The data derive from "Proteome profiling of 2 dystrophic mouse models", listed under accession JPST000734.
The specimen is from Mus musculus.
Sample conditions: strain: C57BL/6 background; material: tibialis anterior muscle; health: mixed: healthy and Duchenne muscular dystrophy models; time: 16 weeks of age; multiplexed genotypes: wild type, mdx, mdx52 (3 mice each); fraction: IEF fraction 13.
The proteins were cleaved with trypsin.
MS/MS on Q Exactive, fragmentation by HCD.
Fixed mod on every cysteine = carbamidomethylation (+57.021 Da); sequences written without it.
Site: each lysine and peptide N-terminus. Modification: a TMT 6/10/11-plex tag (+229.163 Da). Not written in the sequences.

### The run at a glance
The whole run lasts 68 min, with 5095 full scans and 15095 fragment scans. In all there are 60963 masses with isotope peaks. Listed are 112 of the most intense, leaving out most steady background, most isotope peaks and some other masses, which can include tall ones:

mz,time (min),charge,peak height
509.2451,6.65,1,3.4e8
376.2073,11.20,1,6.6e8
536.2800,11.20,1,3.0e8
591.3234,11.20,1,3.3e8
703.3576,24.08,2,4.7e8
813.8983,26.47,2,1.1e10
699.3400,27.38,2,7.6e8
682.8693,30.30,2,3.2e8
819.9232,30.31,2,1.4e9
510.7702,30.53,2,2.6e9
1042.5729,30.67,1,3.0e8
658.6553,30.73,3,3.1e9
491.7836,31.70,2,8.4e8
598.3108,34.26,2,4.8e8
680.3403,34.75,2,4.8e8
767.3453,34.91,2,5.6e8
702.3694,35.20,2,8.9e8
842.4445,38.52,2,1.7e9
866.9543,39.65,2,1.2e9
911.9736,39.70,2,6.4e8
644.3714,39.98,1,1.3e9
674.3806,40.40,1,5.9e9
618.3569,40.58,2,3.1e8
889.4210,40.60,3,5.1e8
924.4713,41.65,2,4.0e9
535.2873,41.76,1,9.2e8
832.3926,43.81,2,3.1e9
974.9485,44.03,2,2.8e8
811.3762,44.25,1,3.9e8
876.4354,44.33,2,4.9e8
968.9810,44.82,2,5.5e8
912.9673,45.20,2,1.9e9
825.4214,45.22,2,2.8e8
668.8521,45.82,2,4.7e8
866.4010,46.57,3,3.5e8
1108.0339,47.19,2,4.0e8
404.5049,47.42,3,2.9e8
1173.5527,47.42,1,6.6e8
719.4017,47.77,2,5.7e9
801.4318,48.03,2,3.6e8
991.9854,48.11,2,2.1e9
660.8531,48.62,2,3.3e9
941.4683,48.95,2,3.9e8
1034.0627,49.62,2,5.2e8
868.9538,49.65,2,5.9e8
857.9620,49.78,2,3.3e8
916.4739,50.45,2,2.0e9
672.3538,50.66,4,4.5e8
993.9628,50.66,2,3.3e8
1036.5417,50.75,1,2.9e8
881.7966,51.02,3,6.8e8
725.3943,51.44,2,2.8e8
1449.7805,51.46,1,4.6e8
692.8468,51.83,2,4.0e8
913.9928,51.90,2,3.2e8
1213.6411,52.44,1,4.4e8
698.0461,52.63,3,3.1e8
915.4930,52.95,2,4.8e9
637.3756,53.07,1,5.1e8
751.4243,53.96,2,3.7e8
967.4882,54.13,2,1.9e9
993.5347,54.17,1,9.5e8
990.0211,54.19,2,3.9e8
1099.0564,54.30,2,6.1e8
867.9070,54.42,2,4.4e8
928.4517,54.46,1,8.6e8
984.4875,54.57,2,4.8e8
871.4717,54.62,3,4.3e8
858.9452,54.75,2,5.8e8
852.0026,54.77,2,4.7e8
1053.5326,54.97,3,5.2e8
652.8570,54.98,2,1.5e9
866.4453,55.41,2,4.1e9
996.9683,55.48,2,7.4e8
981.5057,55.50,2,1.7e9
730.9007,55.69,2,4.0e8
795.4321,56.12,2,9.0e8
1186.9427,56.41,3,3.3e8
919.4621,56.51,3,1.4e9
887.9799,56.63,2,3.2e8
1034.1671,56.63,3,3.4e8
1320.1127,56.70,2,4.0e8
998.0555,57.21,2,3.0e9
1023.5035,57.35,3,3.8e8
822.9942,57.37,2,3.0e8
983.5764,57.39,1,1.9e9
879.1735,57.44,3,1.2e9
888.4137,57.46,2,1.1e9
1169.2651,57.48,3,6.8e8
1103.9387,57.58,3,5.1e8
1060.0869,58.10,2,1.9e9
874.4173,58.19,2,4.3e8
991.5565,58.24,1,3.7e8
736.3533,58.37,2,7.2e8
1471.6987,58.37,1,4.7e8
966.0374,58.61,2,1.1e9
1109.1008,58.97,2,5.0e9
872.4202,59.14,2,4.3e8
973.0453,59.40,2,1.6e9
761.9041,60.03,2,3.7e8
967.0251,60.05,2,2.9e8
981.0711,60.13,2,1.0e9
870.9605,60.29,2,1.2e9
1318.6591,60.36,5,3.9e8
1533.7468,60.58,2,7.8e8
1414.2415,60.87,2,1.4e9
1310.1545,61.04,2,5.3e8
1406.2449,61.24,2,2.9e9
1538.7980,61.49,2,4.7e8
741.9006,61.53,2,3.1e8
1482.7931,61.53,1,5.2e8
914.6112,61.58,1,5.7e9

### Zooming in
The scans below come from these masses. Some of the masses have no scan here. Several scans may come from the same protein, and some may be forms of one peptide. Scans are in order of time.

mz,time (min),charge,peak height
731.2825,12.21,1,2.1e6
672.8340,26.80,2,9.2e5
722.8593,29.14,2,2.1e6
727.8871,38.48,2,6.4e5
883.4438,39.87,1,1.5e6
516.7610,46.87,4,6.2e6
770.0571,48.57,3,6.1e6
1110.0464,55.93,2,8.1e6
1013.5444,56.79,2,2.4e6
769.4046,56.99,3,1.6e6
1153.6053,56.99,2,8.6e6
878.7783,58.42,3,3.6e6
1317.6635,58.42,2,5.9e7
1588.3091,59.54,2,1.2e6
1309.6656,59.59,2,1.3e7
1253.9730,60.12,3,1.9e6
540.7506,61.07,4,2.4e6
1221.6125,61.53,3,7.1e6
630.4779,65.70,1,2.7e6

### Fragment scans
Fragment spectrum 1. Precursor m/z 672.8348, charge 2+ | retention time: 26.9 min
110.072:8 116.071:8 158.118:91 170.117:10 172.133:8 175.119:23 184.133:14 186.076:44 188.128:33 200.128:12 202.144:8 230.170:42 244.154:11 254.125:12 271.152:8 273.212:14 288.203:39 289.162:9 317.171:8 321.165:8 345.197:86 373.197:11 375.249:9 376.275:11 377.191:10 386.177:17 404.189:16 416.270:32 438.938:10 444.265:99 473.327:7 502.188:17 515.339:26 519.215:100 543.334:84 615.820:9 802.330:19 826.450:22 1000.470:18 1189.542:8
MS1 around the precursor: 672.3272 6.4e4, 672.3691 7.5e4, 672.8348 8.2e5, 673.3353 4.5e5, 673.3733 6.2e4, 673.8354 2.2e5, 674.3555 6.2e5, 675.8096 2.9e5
Call: DVVPADNRDD
Assignment confidence: 55%
Competing matches: none
Fragment ions:
* 230.170 = cleaved tag
* 271.152 = internal-NR
* 345.197 = b1+
* 386.177 = internal-DNR
* 416.270 = a2+
* 444.265 = b2+
* 502.188 = y4-NH3+
* 515.339 = a3+
* 519.215 = y4+
* 543.334 = b3+
* 802.330 = y7+
* 826.450 = b6+
* 1000.470 = y9+

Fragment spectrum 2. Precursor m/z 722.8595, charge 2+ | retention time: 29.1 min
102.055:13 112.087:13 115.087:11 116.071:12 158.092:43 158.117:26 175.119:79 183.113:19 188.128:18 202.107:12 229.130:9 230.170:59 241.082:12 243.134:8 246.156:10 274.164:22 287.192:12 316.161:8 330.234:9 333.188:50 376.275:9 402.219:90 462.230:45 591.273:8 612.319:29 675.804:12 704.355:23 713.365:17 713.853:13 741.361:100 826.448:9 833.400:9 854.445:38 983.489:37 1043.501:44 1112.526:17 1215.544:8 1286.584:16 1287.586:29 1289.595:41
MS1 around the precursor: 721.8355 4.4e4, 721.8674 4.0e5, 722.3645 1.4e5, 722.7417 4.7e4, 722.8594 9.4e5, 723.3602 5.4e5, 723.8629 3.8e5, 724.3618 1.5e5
Call: no reliable match

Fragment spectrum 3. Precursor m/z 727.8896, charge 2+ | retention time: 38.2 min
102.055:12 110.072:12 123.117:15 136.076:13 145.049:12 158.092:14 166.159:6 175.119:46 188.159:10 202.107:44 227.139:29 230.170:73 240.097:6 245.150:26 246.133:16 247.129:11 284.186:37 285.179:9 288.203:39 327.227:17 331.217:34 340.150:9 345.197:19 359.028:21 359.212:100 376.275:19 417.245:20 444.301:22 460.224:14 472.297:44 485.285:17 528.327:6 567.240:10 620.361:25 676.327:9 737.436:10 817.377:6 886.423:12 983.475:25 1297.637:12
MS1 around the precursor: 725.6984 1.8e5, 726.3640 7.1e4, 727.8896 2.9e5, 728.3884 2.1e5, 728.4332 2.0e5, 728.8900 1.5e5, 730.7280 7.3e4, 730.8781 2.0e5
Call: ELPPAEGDELR
Assignment confidence: 99%
Competing matches: none
Fragment ions:
* 102.055 = Imm-E
* 158.092 = y1-NH3+
* 175.119 = y1+
* 230.170 = cleaved tag
* 288.203 = y2+
* 331.217 = a1+
* 359.212 = b1+
* 417.245 = y3+
* 444.301 = a2+
* 472.297 = b2+
* 567.240 = internal-PPAEGD
* 737.436 = b5+
* 886.423 = y8+
* 983.475 = y9+

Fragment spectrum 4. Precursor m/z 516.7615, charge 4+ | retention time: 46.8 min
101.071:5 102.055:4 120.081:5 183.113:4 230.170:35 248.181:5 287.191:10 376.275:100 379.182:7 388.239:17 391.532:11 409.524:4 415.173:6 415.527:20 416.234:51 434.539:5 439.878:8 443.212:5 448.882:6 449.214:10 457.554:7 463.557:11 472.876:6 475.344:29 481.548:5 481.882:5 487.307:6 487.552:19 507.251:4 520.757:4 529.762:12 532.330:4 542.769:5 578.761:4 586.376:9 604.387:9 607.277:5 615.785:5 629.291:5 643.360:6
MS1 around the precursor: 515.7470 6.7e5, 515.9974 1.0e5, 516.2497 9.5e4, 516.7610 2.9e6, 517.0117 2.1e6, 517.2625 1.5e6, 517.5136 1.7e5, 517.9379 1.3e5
Call: GEVQTVTFDTDEVK with a calcium ion in place of two protons (+37.947 Da) (unlocalised)
Assignment confidence: 90%
Competing matches: none
Fragment ions:
* 101.071 = Imm-Q
* 102.055 = Imm-E
* 120.081 = Imm-F
* 230.170 = cleaved tag
* 287.191 = b1+
* 376.275 = y1+
* 379.182 = y4++
* 388.239 = a2+
* 416.234 = b2+
* 475.344 = y2+
* 487.307 = a3+
* 586.376 = y3-H2O+
* 604.387 = y3+
* 643.360 = b4+

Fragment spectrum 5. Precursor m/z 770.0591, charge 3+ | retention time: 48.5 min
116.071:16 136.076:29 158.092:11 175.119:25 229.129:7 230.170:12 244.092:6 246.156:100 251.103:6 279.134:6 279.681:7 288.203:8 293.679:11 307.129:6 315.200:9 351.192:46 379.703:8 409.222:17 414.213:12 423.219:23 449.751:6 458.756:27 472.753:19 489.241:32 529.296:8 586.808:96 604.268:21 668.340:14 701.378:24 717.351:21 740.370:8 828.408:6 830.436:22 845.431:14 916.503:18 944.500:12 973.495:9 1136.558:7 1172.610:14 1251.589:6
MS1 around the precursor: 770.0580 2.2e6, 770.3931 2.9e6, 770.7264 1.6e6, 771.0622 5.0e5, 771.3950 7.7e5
Call: RAEDGSVIDYE(me)LIDQDAR
Assignment confidence: 90%
Competing matches: none
Fragment ions:
* 136.076 = Imm-Y
* 158.092 = y1-NH3+
* 175.119 = y1+
* 229.129 = y2-NH3+
* 230.170 = cleaved tag
* 244.092 = internal-DQ
* 246.156 = y2+
* 279.134 = internal-YE(me)-CO
* 293.679 = b3++
* 307.129 = internal-YE(me)
* 351.192 = b4++
* 379.703 = b5++
* 414.213 = b6-H2O++
* 423.219 = b6++
* 472.753 = b7++
* 489.241 = y4+
* 529.296 = b8++
* 586.808 = b9++
* 604.268 = y5+
* 668.340 = b10++
* 701.378 = b4+
* 717.351 = y6+
* 828.408 = b6-NH3+
* 830.436 = y7+
* 845.431 = b6+
* 916.503 = a7+
* 944.500 = b7+
* 973.495 = y8+
* 1136.558 = y9+
* 1172.610 = b9+
* 1251.589 = y10+

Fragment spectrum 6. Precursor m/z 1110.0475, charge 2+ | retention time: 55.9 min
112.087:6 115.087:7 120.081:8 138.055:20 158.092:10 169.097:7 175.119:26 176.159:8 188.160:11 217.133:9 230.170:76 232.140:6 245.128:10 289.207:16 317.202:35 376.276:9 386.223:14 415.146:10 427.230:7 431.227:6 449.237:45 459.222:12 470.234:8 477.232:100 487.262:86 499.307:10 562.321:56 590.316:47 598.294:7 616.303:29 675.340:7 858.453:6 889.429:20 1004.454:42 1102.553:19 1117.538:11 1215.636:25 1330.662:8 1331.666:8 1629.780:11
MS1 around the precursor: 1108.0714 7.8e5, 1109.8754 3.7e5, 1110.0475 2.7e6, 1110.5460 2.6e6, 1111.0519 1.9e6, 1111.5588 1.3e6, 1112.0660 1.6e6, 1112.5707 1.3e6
Call: SCLPSDDLPFLEEPASGR
Assignment confidence: 99%
Competing matches: none
Fragment ions:
* 112.087 = Imm-R-NH3
* 120.081 = Imm-F
* 158.092 = y1-NH3+
* 169.097 = internal-PA
* 175.119 = y1+
* 217.133 = internal-PF-CO
* 230.170 = cleaved tag
* 232.140 = y2+
* 245.128 = internal-PF
* 289.207 = a1+
* 317.202 = b1+
* 415.146 = internal-PSDD
* 449.237 = a2+
* 459.222 = b2-H2O+
* 470.234 = y5-NH3+
* 477.232 = b2+
* 487.262 = y5+
* 562.321 = a3+
* 590.316 = b3+
* 598.294 = y6-H2O+
* 616.303 = y6+
* 889.429 = b6+
* 1004.454 = b7+
* 1102.553 = y10+
* 1117.538 = b8+
* 1215.636 = y11+
* 1330.662 = y12+
* 1331.666 = y12+ 13C
* 1629.780 = y15+

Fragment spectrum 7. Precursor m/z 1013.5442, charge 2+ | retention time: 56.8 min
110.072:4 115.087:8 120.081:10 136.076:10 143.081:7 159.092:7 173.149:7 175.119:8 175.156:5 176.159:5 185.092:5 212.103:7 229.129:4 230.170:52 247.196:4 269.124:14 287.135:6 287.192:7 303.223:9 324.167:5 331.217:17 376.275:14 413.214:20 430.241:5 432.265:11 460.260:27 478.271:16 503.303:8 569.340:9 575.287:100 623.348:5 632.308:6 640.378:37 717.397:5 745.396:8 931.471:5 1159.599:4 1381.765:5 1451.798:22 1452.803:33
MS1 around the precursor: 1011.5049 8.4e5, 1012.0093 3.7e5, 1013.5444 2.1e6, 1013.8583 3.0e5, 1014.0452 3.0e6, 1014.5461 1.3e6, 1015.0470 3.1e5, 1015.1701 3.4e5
Call: TEN(deam)GLWLNVEPLPSRA
Assignment confidence: 99%
Competing matches: none
Fragment ions:
* 159.092 = Imm-W
* 185.092 = internal-PS
* 229.129 = y2-NH3+
* 230.170 = cleaved tag
* 303.223 = a1+
* 331.217 = b1+
* 413.214 = y4-NH3+
* 430.241 = y4+
* 432.265 = a2+
* 460.260 = b2+
* 575.287 = b3+
* 623.348 = y6-NH3+
* 632.308 = b4+
* 640.378 = y6+
* 717.397 = y13-H2O++
* 745.396 = b5+
* 931.471 = b6+
* 1451.798 = y13+
* 1452.803 = y13+ 13C

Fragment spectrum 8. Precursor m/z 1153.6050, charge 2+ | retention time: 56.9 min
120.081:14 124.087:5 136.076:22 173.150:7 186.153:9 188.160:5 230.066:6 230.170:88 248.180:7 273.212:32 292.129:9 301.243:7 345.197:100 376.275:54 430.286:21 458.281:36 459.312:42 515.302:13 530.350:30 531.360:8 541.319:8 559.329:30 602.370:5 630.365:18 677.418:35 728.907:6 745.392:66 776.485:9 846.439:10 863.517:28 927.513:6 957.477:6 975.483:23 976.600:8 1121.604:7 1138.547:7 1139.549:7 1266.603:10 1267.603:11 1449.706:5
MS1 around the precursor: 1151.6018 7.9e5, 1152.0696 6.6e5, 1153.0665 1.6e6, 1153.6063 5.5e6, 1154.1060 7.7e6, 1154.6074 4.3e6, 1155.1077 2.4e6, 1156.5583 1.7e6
Call: DLTADTEYQISVFAM(ox)K
Assignment confidence: 99%
Competing matches: none
Fragment ions:
* 120.081 = Imm-F
* 136.076 = Imm-Y
* 230.170 = cleaved tag
* 292.129 = internal-YQ
* 345.197 = b1+
* 376.275 = y1+
* 430.286 = a2+
* 458.281 = b2+
* 459.312 = y2-CH4SO+
* 530.350 = y3-CH4SO+
* 541.319 = b3-H2O+
* 559.329 = b3+
* 602.370 = a4+
* 630.365 = b4+
* 677.418 = y4-CH4SO+
* 745.392 = b5+
* 776.485 = y5-CH4SO+
* 846.439 = b6+
* 863.517 = y6-CH4SO+
* 927.513 = y6+
* 957.477 = b7-H2O+
* 975.483 = b7+
* 976.600 = y7-CH4SO+
* 1121.604 = precursor-CH4SO++
* 1138.547 = b8+
* 1139.549 = b8+ 13C
* 1266.603 = b9+
* 1267.603 = b9+ 13C
* 1449.706 = b11-NH3+

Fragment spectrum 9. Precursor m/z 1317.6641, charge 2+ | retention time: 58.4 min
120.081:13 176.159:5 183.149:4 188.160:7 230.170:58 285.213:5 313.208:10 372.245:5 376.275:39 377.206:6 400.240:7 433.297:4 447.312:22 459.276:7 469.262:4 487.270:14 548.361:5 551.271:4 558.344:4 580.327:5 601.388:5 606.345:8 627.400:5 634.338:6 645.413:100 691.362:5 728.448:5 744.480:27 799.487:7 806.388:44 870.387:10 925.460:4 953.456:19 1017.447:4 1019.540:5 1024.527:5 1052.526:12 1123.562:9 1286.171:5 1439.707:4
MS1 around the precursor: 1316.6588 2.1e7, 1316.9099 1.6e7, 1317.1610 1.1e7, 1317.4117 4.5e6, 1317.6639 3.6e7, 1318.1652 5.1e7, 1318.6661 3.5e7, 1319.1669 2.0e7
Call: M(ox)SSFGDFVALSDICDVPTAK
Assignment confidence: 99%
Competing matches: none
Fragment ions:
* 120.081 = Imm-F
* 230.170 = cleaved tag
* 376.275 = y1+
* 377.206 = b1+
* 400.240 = b2-CH4SO+
* 447.312 = y2+
* 487.270 = b3-CH4SO+
* 548.361 = y3+
* 551.271 = b3+
* 627.400 = y4-H2O+
* 634.338 = b4-CH4SO+
* 645.413 = y4+
* 691.362 = b5-CH4SO+
* 744.480 = y5+
* 806.388 = b6-CH4SO+
* 870.387 = b6+
* 953.456 = b7-CH4SO+
* 1017.447 = b7+
* 1019.540 = y7+
* 1052.526 = b8-CH4SO+
* 1123.562 = b9-CH4SO+

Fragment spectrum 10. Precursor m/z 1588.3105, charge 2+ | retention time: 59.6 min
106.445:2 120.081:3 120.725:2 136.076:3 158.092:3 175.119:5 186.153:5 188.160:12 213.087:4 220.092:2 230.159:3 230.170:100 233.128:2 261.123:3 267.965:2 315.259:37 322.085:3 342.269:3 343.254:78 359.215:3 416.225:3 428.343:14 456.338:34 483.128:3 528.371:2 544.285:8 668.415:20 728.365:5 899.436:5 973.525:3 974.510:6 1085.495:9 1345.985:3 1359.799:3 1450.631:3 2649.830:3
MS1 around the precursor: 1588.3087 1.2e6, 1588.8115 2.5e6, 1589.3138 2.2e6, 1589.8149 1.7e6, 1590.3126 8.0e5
Call: LIPDTPYSVNIVALYSDGEGNPSPSQGR
Assignment confidence: 90%
Competing matches: none
Fragment ions:
* 136.076 = Imm-Y
* 158.092 = y1-NH3+
* 175.119 = y1+
* 213.087 = internal-PD
* 230.170 = cleaved tag
* 233.128 = internal-PY-CO
* 261.123 = internal-PY
* 315.259 = a1+
* 343.254 = b1+
* 428.343 = a2+
* 456.338 = b2+
* 544.285 = y5+
* 668.415 = b4+
* 728.365 = y7+
* 899.436 = y9+
* 1085.495 = y11+
* 1450.631 = y14+

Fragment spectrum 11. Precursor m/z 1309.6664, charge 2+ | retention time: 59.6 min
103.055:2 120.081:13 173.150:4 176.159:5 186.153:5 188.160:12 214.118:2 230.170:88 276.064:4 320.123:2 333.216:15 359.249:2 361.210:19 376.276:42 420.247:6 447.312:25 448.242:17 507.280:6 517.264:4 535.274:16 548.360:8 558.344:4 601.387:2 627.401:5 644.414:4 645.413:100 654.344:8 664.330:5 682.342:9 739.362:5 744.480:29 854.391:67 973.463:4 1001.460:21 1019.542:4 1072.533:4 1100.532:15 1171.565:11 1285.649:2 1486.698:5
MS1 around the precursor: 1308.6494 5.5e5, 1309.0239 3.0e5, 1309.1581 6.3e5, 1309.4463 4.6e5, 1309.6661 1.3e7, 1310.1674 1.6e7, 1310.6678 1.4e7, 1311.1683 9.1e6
Against scan 9, the neutral mass is about 16.00 Da lighter. Shared peaks include that scan's y1+, y2+, y3+, y4+, y5+ and y7+. Moved by the same mass: that scan's b1+ to 361.210, b3+ to 535.274, b6+ to 854.391, b7+ to 1001.460.
Call: MSSFGDFVALSDICDVPTAK
Assignment confidence: 99%
Competing matches: none
Fragment ions:
* 120.081 = Imm-F
* 230.170 = cleaved tag
* 276.064 = internal-CD
* 320.123 = internal-FGD
* 333.216 = a1+
* 359.249 = y1-NH3+
* 361.210 = b1+
* 376.276 = y1+
* 420.247 = a2+
* 447.312 = y2+
* 448.242 = b2+
* 507.280 = a3+
* 517.264 = b3-H2O+
* 535.274 = b3+
* 548.360 = y3+
* 627.401 = y4-H2O+
* 645.413 = y4+
* 654.344 = a4+
* 664.330 = b4-H2O+
* 682.342 = b4+
* 739.362 = b5+
* 744.480 = y5+
* 854.391 = b6+
* 973.463 = a7+
* 1001.460 = b7+
* 1019.542 = y7+
* 1072.533 = a8+
* 1100.532 = b8+
* 1171.565 = b9+
* 1486.698 = b12+

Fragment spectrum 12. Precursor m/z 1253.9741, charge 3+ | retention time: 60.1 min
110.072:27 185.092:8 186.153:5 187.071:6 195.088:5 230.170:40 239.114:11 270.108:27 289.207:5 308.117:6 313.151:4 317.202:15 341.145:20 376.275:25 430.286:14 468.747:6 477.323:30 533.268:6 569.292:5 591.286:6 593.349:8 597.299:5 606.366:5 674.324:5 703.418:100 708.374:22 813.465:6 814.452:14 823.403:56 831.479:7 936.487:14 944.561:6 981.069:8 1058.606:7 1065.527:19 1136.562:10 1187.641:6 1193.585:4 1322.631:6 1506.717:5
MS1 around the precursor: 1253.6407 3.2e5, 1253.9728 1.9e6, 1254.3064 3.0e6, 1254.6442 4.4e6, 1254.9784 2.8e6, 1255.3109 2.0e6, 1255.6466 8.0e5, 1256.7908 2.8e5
Call: SLYDDIEAGETTLPGDAIHTMIENLQPETK
Assignment confidence: 99%
Competing matches: none
Fragment ions:
* 110.072 = Imm-H
* 187.071 = internal-GE
* 230.170 = cleaved tag
* 239.114 = internal-HT
* 270.108 = internal-PGD
* 289.207 = a1+
* 317.202 = b1+
* 341.145 = internal-PGDA
* 376.275 = y1+
* 430.286 = b2+
* 477.323 = y2+
* 591.286 = internal-PGDAIH
* 593.349 = b3+
* 606.366 = y3+
* 703.418 = y4+
* 708.374 = b4+
* 813.465 = y5-H2O+
* 814.452 = y5-NH3+
* 823.403 = b5+
* 831.479 = y5+
* 936.487 = b6+
* 944.561 = y6+
* 1058.606 = y7+
* 1065.527 = b7+
* 1136.562 = b8+
* 1187.641 = y8+
* 1193.585 = b9+
* 1322.631 = b10+
* 1506.717 = b12-H2O+

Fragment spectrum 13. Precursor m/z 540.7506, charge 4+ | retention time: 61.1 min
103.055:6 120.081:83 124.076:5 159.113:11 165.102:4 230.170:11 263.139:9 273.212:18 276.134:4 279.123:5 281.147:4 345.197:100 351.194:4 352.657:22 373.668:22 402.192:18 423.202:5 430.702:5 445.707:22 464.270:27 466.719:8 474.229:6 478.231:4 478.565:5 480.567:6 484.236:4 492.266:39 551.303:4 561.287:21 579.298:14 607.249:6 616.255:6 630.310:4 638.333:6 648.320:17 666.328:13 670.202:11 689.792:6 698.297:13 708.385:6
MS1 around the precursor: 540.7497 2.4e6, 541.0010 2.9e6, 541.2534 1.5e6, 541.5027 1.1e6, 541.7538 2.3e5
Call: DFSSVFQYLREEEPF + a calcium ion in place of two protons (+37.947 Da) (site open)
Assignment confidence: 40%
Competing matches: none
Fragment ions:
* 120.081 = Imm-F
* 230.170 = cleaved tag
* 263.139 = y2+
* 276.134 = internal-FQ
* 345.197 = b1+
* 464.270 = a2+
* 492.266 = b2+
* 551.303 = a3+
* 561.287 = b3-H2O+
* 579.298 = b3+
* 616.255 = y9-NH3++
* 638.333 = a4+
* 648.320 = b4-H2O+
* 666.328 = b4+
* 670.202 = y5-H2O+
* 698.297 = y10++

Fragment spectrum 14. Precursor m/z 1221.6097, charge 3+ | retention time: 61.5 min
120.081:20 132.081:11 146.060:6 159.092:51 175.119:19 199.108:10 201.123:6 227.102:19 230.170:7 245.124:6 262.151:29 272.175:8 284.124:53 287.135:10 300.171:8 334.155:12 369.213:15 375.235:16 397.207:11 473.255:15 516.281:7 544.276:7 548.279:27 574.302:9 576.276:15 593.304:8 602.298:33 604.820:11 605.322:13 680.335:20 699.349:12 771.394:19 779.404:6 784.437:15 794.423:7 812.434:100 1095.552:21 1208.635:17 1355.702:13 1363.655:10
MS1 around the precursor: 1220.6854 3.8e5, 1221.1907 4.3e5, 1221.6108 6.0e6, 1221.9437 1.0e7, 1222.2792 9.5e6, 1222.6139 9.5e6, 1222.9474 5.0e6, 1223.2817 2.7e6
Call: GGEEPLPEGLFWLLVTGQM(ox)PTEEQVSW(diox)LSR
Assignment confidence: 40%
Competing matches: none
Fragment ions:
* 120.081 = Imm-F
* 159.092 = Imm-W
* 175.119 = y1+
* 199.108 = internal-PT
* 201.123 = internal-VT
* 227.102 = internal-EP
* 230.170 = cleaved tag
* 245.124 = y2-NH3+
* 262.151 = y2+
* 272.175 = internal-WL-CO
* 284.124 = internal-PEG
* 287.135 = internal-TGQ
* 300.171 = internal-WL
* 334.155 = internal-FW
* 375.235 = y3+
* 397.207 = internal-LPEG
* 473.255 = b3+
* 544.276 = internal-PEGLF
* 574.302 = a4+
* 576.276 = y4-NH3+
* 593.304 = y4+
* 602.298 = b4+
* 680.335 = y5+
* 699.349 = b5+
* 779.404 = y6+
* 784.437 = a6+
* 794.423 = b6-H2O+
* 812.434 = b6+
* 1095.552 = b9+
* 1208.635 = b10+
* 1355.702 = b11+
* 1363.655 = y11+

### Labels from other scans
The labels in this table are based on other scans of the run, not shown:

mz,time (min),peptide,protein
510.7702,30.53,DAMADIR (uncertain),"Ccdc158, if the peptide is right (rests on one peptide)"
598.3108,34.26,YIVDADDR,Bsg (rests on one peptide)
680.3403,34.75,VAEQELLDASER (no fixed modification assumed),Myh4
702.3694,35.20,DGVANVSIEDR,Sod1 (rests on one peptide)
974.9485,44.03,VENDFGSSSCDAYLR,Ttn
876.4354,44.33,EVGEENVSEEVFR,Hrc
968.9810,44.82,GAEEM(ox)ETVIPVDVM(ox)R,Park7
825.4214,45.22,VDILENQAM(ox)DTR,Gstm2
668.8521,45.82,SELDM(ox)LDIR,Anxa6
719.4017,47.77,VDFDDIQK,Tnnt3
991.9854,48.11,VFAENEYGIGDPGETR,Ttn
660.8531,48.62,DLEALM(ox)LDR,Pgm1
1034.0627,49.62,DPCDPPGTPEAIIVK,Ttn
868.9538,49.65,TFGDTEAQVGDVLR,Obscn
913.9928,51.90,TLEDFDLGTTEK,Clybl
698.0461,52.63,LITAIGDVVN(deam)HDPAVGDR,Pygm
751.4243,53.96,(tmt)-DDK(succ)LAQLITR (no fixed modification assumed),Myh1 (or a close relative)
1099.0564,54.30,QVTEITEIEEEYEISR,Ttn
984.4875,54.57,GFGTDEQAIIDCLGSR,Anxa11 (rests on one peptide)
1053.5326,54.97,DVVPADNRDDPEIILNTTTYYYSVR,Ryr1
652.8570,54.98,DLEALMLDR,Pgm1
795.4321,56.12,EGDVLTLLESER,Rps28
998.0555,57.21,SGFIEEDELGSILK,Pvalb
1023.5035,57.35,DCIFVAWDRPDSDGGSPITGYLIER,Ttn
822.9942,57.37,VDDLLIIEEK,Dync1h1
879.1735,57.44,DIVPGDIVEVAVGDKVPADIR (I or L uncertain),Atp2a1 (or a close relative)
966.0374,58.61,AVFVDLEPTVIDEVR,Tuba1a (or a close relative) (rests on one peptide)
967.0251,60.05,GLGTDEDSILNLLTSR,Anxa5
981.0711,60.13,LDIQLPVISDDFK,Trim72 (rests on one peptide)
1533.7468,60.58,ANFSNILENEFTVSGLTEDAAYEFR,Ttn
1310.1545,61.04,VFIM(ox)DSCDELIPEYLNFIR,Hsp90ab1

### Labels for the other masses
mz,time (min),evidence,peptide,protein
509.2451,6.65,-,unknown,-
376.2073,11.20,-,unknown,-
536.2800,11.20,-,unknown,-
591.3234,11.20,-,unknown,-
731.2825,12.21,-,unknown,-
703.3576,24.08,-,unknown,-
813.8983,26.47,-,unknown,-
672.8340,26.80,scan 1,DVVPADNRDD (uncertain),"Ryr1, if the peptide is right"
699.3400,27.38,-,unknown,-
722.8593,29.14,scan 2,unknown,-
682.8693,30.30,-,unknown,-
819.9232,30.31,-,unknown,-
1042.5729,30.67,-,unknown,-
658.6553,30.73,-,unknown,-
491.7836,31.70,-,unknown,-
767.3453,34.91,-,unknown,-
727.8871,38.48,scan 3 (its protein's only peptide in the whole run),ELPPAEGDELR,Gigyf1 (rests on one peptide)
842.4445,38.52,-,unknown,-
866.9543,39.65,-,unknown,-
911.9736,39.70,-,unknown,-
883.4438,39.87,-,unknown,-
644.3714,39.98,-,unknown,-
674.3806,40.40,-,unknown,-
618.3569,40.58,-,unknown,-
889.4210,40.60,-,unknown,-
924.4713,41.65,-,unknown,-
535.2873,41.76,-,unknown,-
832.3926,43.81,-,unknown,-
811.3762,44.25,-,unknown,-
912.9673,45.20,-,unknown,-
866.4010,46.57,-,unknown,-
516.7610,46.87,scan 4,"GEVQTVTFDTDEVK, carrying a calcium ion in place of two protons (+37.947 Da) at an undetermined site",Col12a1
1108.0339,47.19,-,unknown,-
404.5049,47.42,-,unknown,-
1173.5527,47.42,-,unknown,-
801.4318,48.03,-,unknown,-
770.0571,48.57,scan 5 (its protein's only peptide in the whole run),RAEDGSVIDYE(me)LIDQDAR,Anxa2 (rests on one peptide)
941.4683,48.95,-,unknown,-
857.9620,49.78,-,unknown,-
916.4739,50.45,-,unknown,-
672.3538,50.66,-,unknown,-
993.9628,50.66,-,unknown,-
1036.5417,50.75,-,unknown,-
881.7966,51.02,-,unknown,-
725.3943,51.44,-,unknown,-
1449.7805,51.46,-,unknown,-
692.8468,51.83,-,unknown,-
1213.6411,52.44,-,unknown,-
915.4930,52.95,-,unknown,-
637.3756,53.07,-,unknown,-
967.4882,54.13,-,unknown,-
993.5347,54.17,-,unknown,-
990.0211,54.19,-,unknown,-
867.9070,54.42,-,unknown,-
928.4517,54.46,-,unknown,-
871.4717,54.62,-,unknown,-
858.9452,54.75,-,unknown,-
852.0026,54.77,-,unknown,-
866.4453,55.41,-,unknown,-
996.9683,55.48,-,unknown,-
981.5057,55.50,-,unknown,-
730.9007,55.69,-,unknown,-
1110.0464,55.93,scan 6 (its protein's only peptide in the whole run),SCLPSDDLPFLEEPASGR,Jsrp1 (rests on one peptide)
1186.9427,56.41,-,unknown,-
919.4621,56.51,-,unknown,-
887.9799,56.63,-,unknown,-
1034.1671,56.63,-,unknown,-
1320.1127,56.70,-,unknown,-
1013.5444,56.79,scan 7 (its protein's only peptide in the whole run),TEN(deam)GLWLNVEPLPSRA,Cyp4f39 (rests on one peptide)
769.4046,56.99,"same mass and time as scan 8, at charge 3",DLTADTEYQISVFAM(ox)K,Col12a1
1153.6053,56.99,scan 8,DLTADTEYQISVFAM(ox)K,Col12a1
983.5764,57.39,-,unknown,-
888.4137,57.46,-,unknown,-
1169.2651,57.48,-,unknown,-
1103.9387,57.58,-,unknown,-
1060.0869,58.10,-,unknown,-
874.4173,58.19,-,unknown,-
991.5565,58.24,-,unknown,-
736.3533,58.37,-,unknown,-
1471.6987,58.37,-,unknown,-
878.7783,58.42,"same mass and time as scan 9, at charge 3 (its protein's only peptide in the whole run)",M(ox)SSFGDFVALSDICDVPTAK,Atic (rests on one peptide)
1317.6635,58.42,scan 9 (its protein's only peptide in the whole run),M(ox)SSFGDFVALSDICDVPTAK,Atic (rests on one peptide)
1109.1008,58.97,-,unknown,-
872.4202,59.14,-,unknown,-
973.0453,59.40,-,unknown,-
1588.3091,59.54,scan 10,LIPDTPYSVNIVALYSDGEGNPSPSQGR,Col12a1
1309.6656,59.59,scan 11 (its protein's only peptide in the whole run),MSSFGDFVALSDICDVPTAK,Atic (rests on one peptide)
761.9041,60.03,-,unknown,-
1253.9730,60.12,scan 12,SLYDDIEAGETTLPGDAIHTMIENLQPETK,Col12a1
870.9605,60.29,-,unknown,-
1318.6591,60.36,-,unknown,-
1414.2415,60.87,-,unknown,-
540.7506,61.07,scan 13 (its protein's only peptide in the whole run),DFSSVFQYLREEEPF with a calcium ion in place of two protons (+37.947 Da) (unlocalised) (only a guess),"Hibadh, if the peptide is right (rests on one peptide)"
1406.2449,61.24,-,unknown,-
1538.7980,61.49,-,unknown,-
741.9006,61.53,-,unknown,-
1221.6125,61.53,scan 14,GGEEPLPEGLFWLLVTGQM(ox)PTEEQVSW(diox)LSR (only a guess),"Cs, if the peptide is right"
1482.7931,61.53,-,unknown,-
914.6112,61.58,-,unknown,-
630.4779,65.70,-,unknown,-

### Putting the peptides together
- Scans 4, 8, 10 and 12: 4 peptides of Collagen alpha-1(XII) chain (Col12a1, Q60847). These scans cover residues 393-408, 941-970, 1996-2023 and 2630-2643 of its 3120 residues.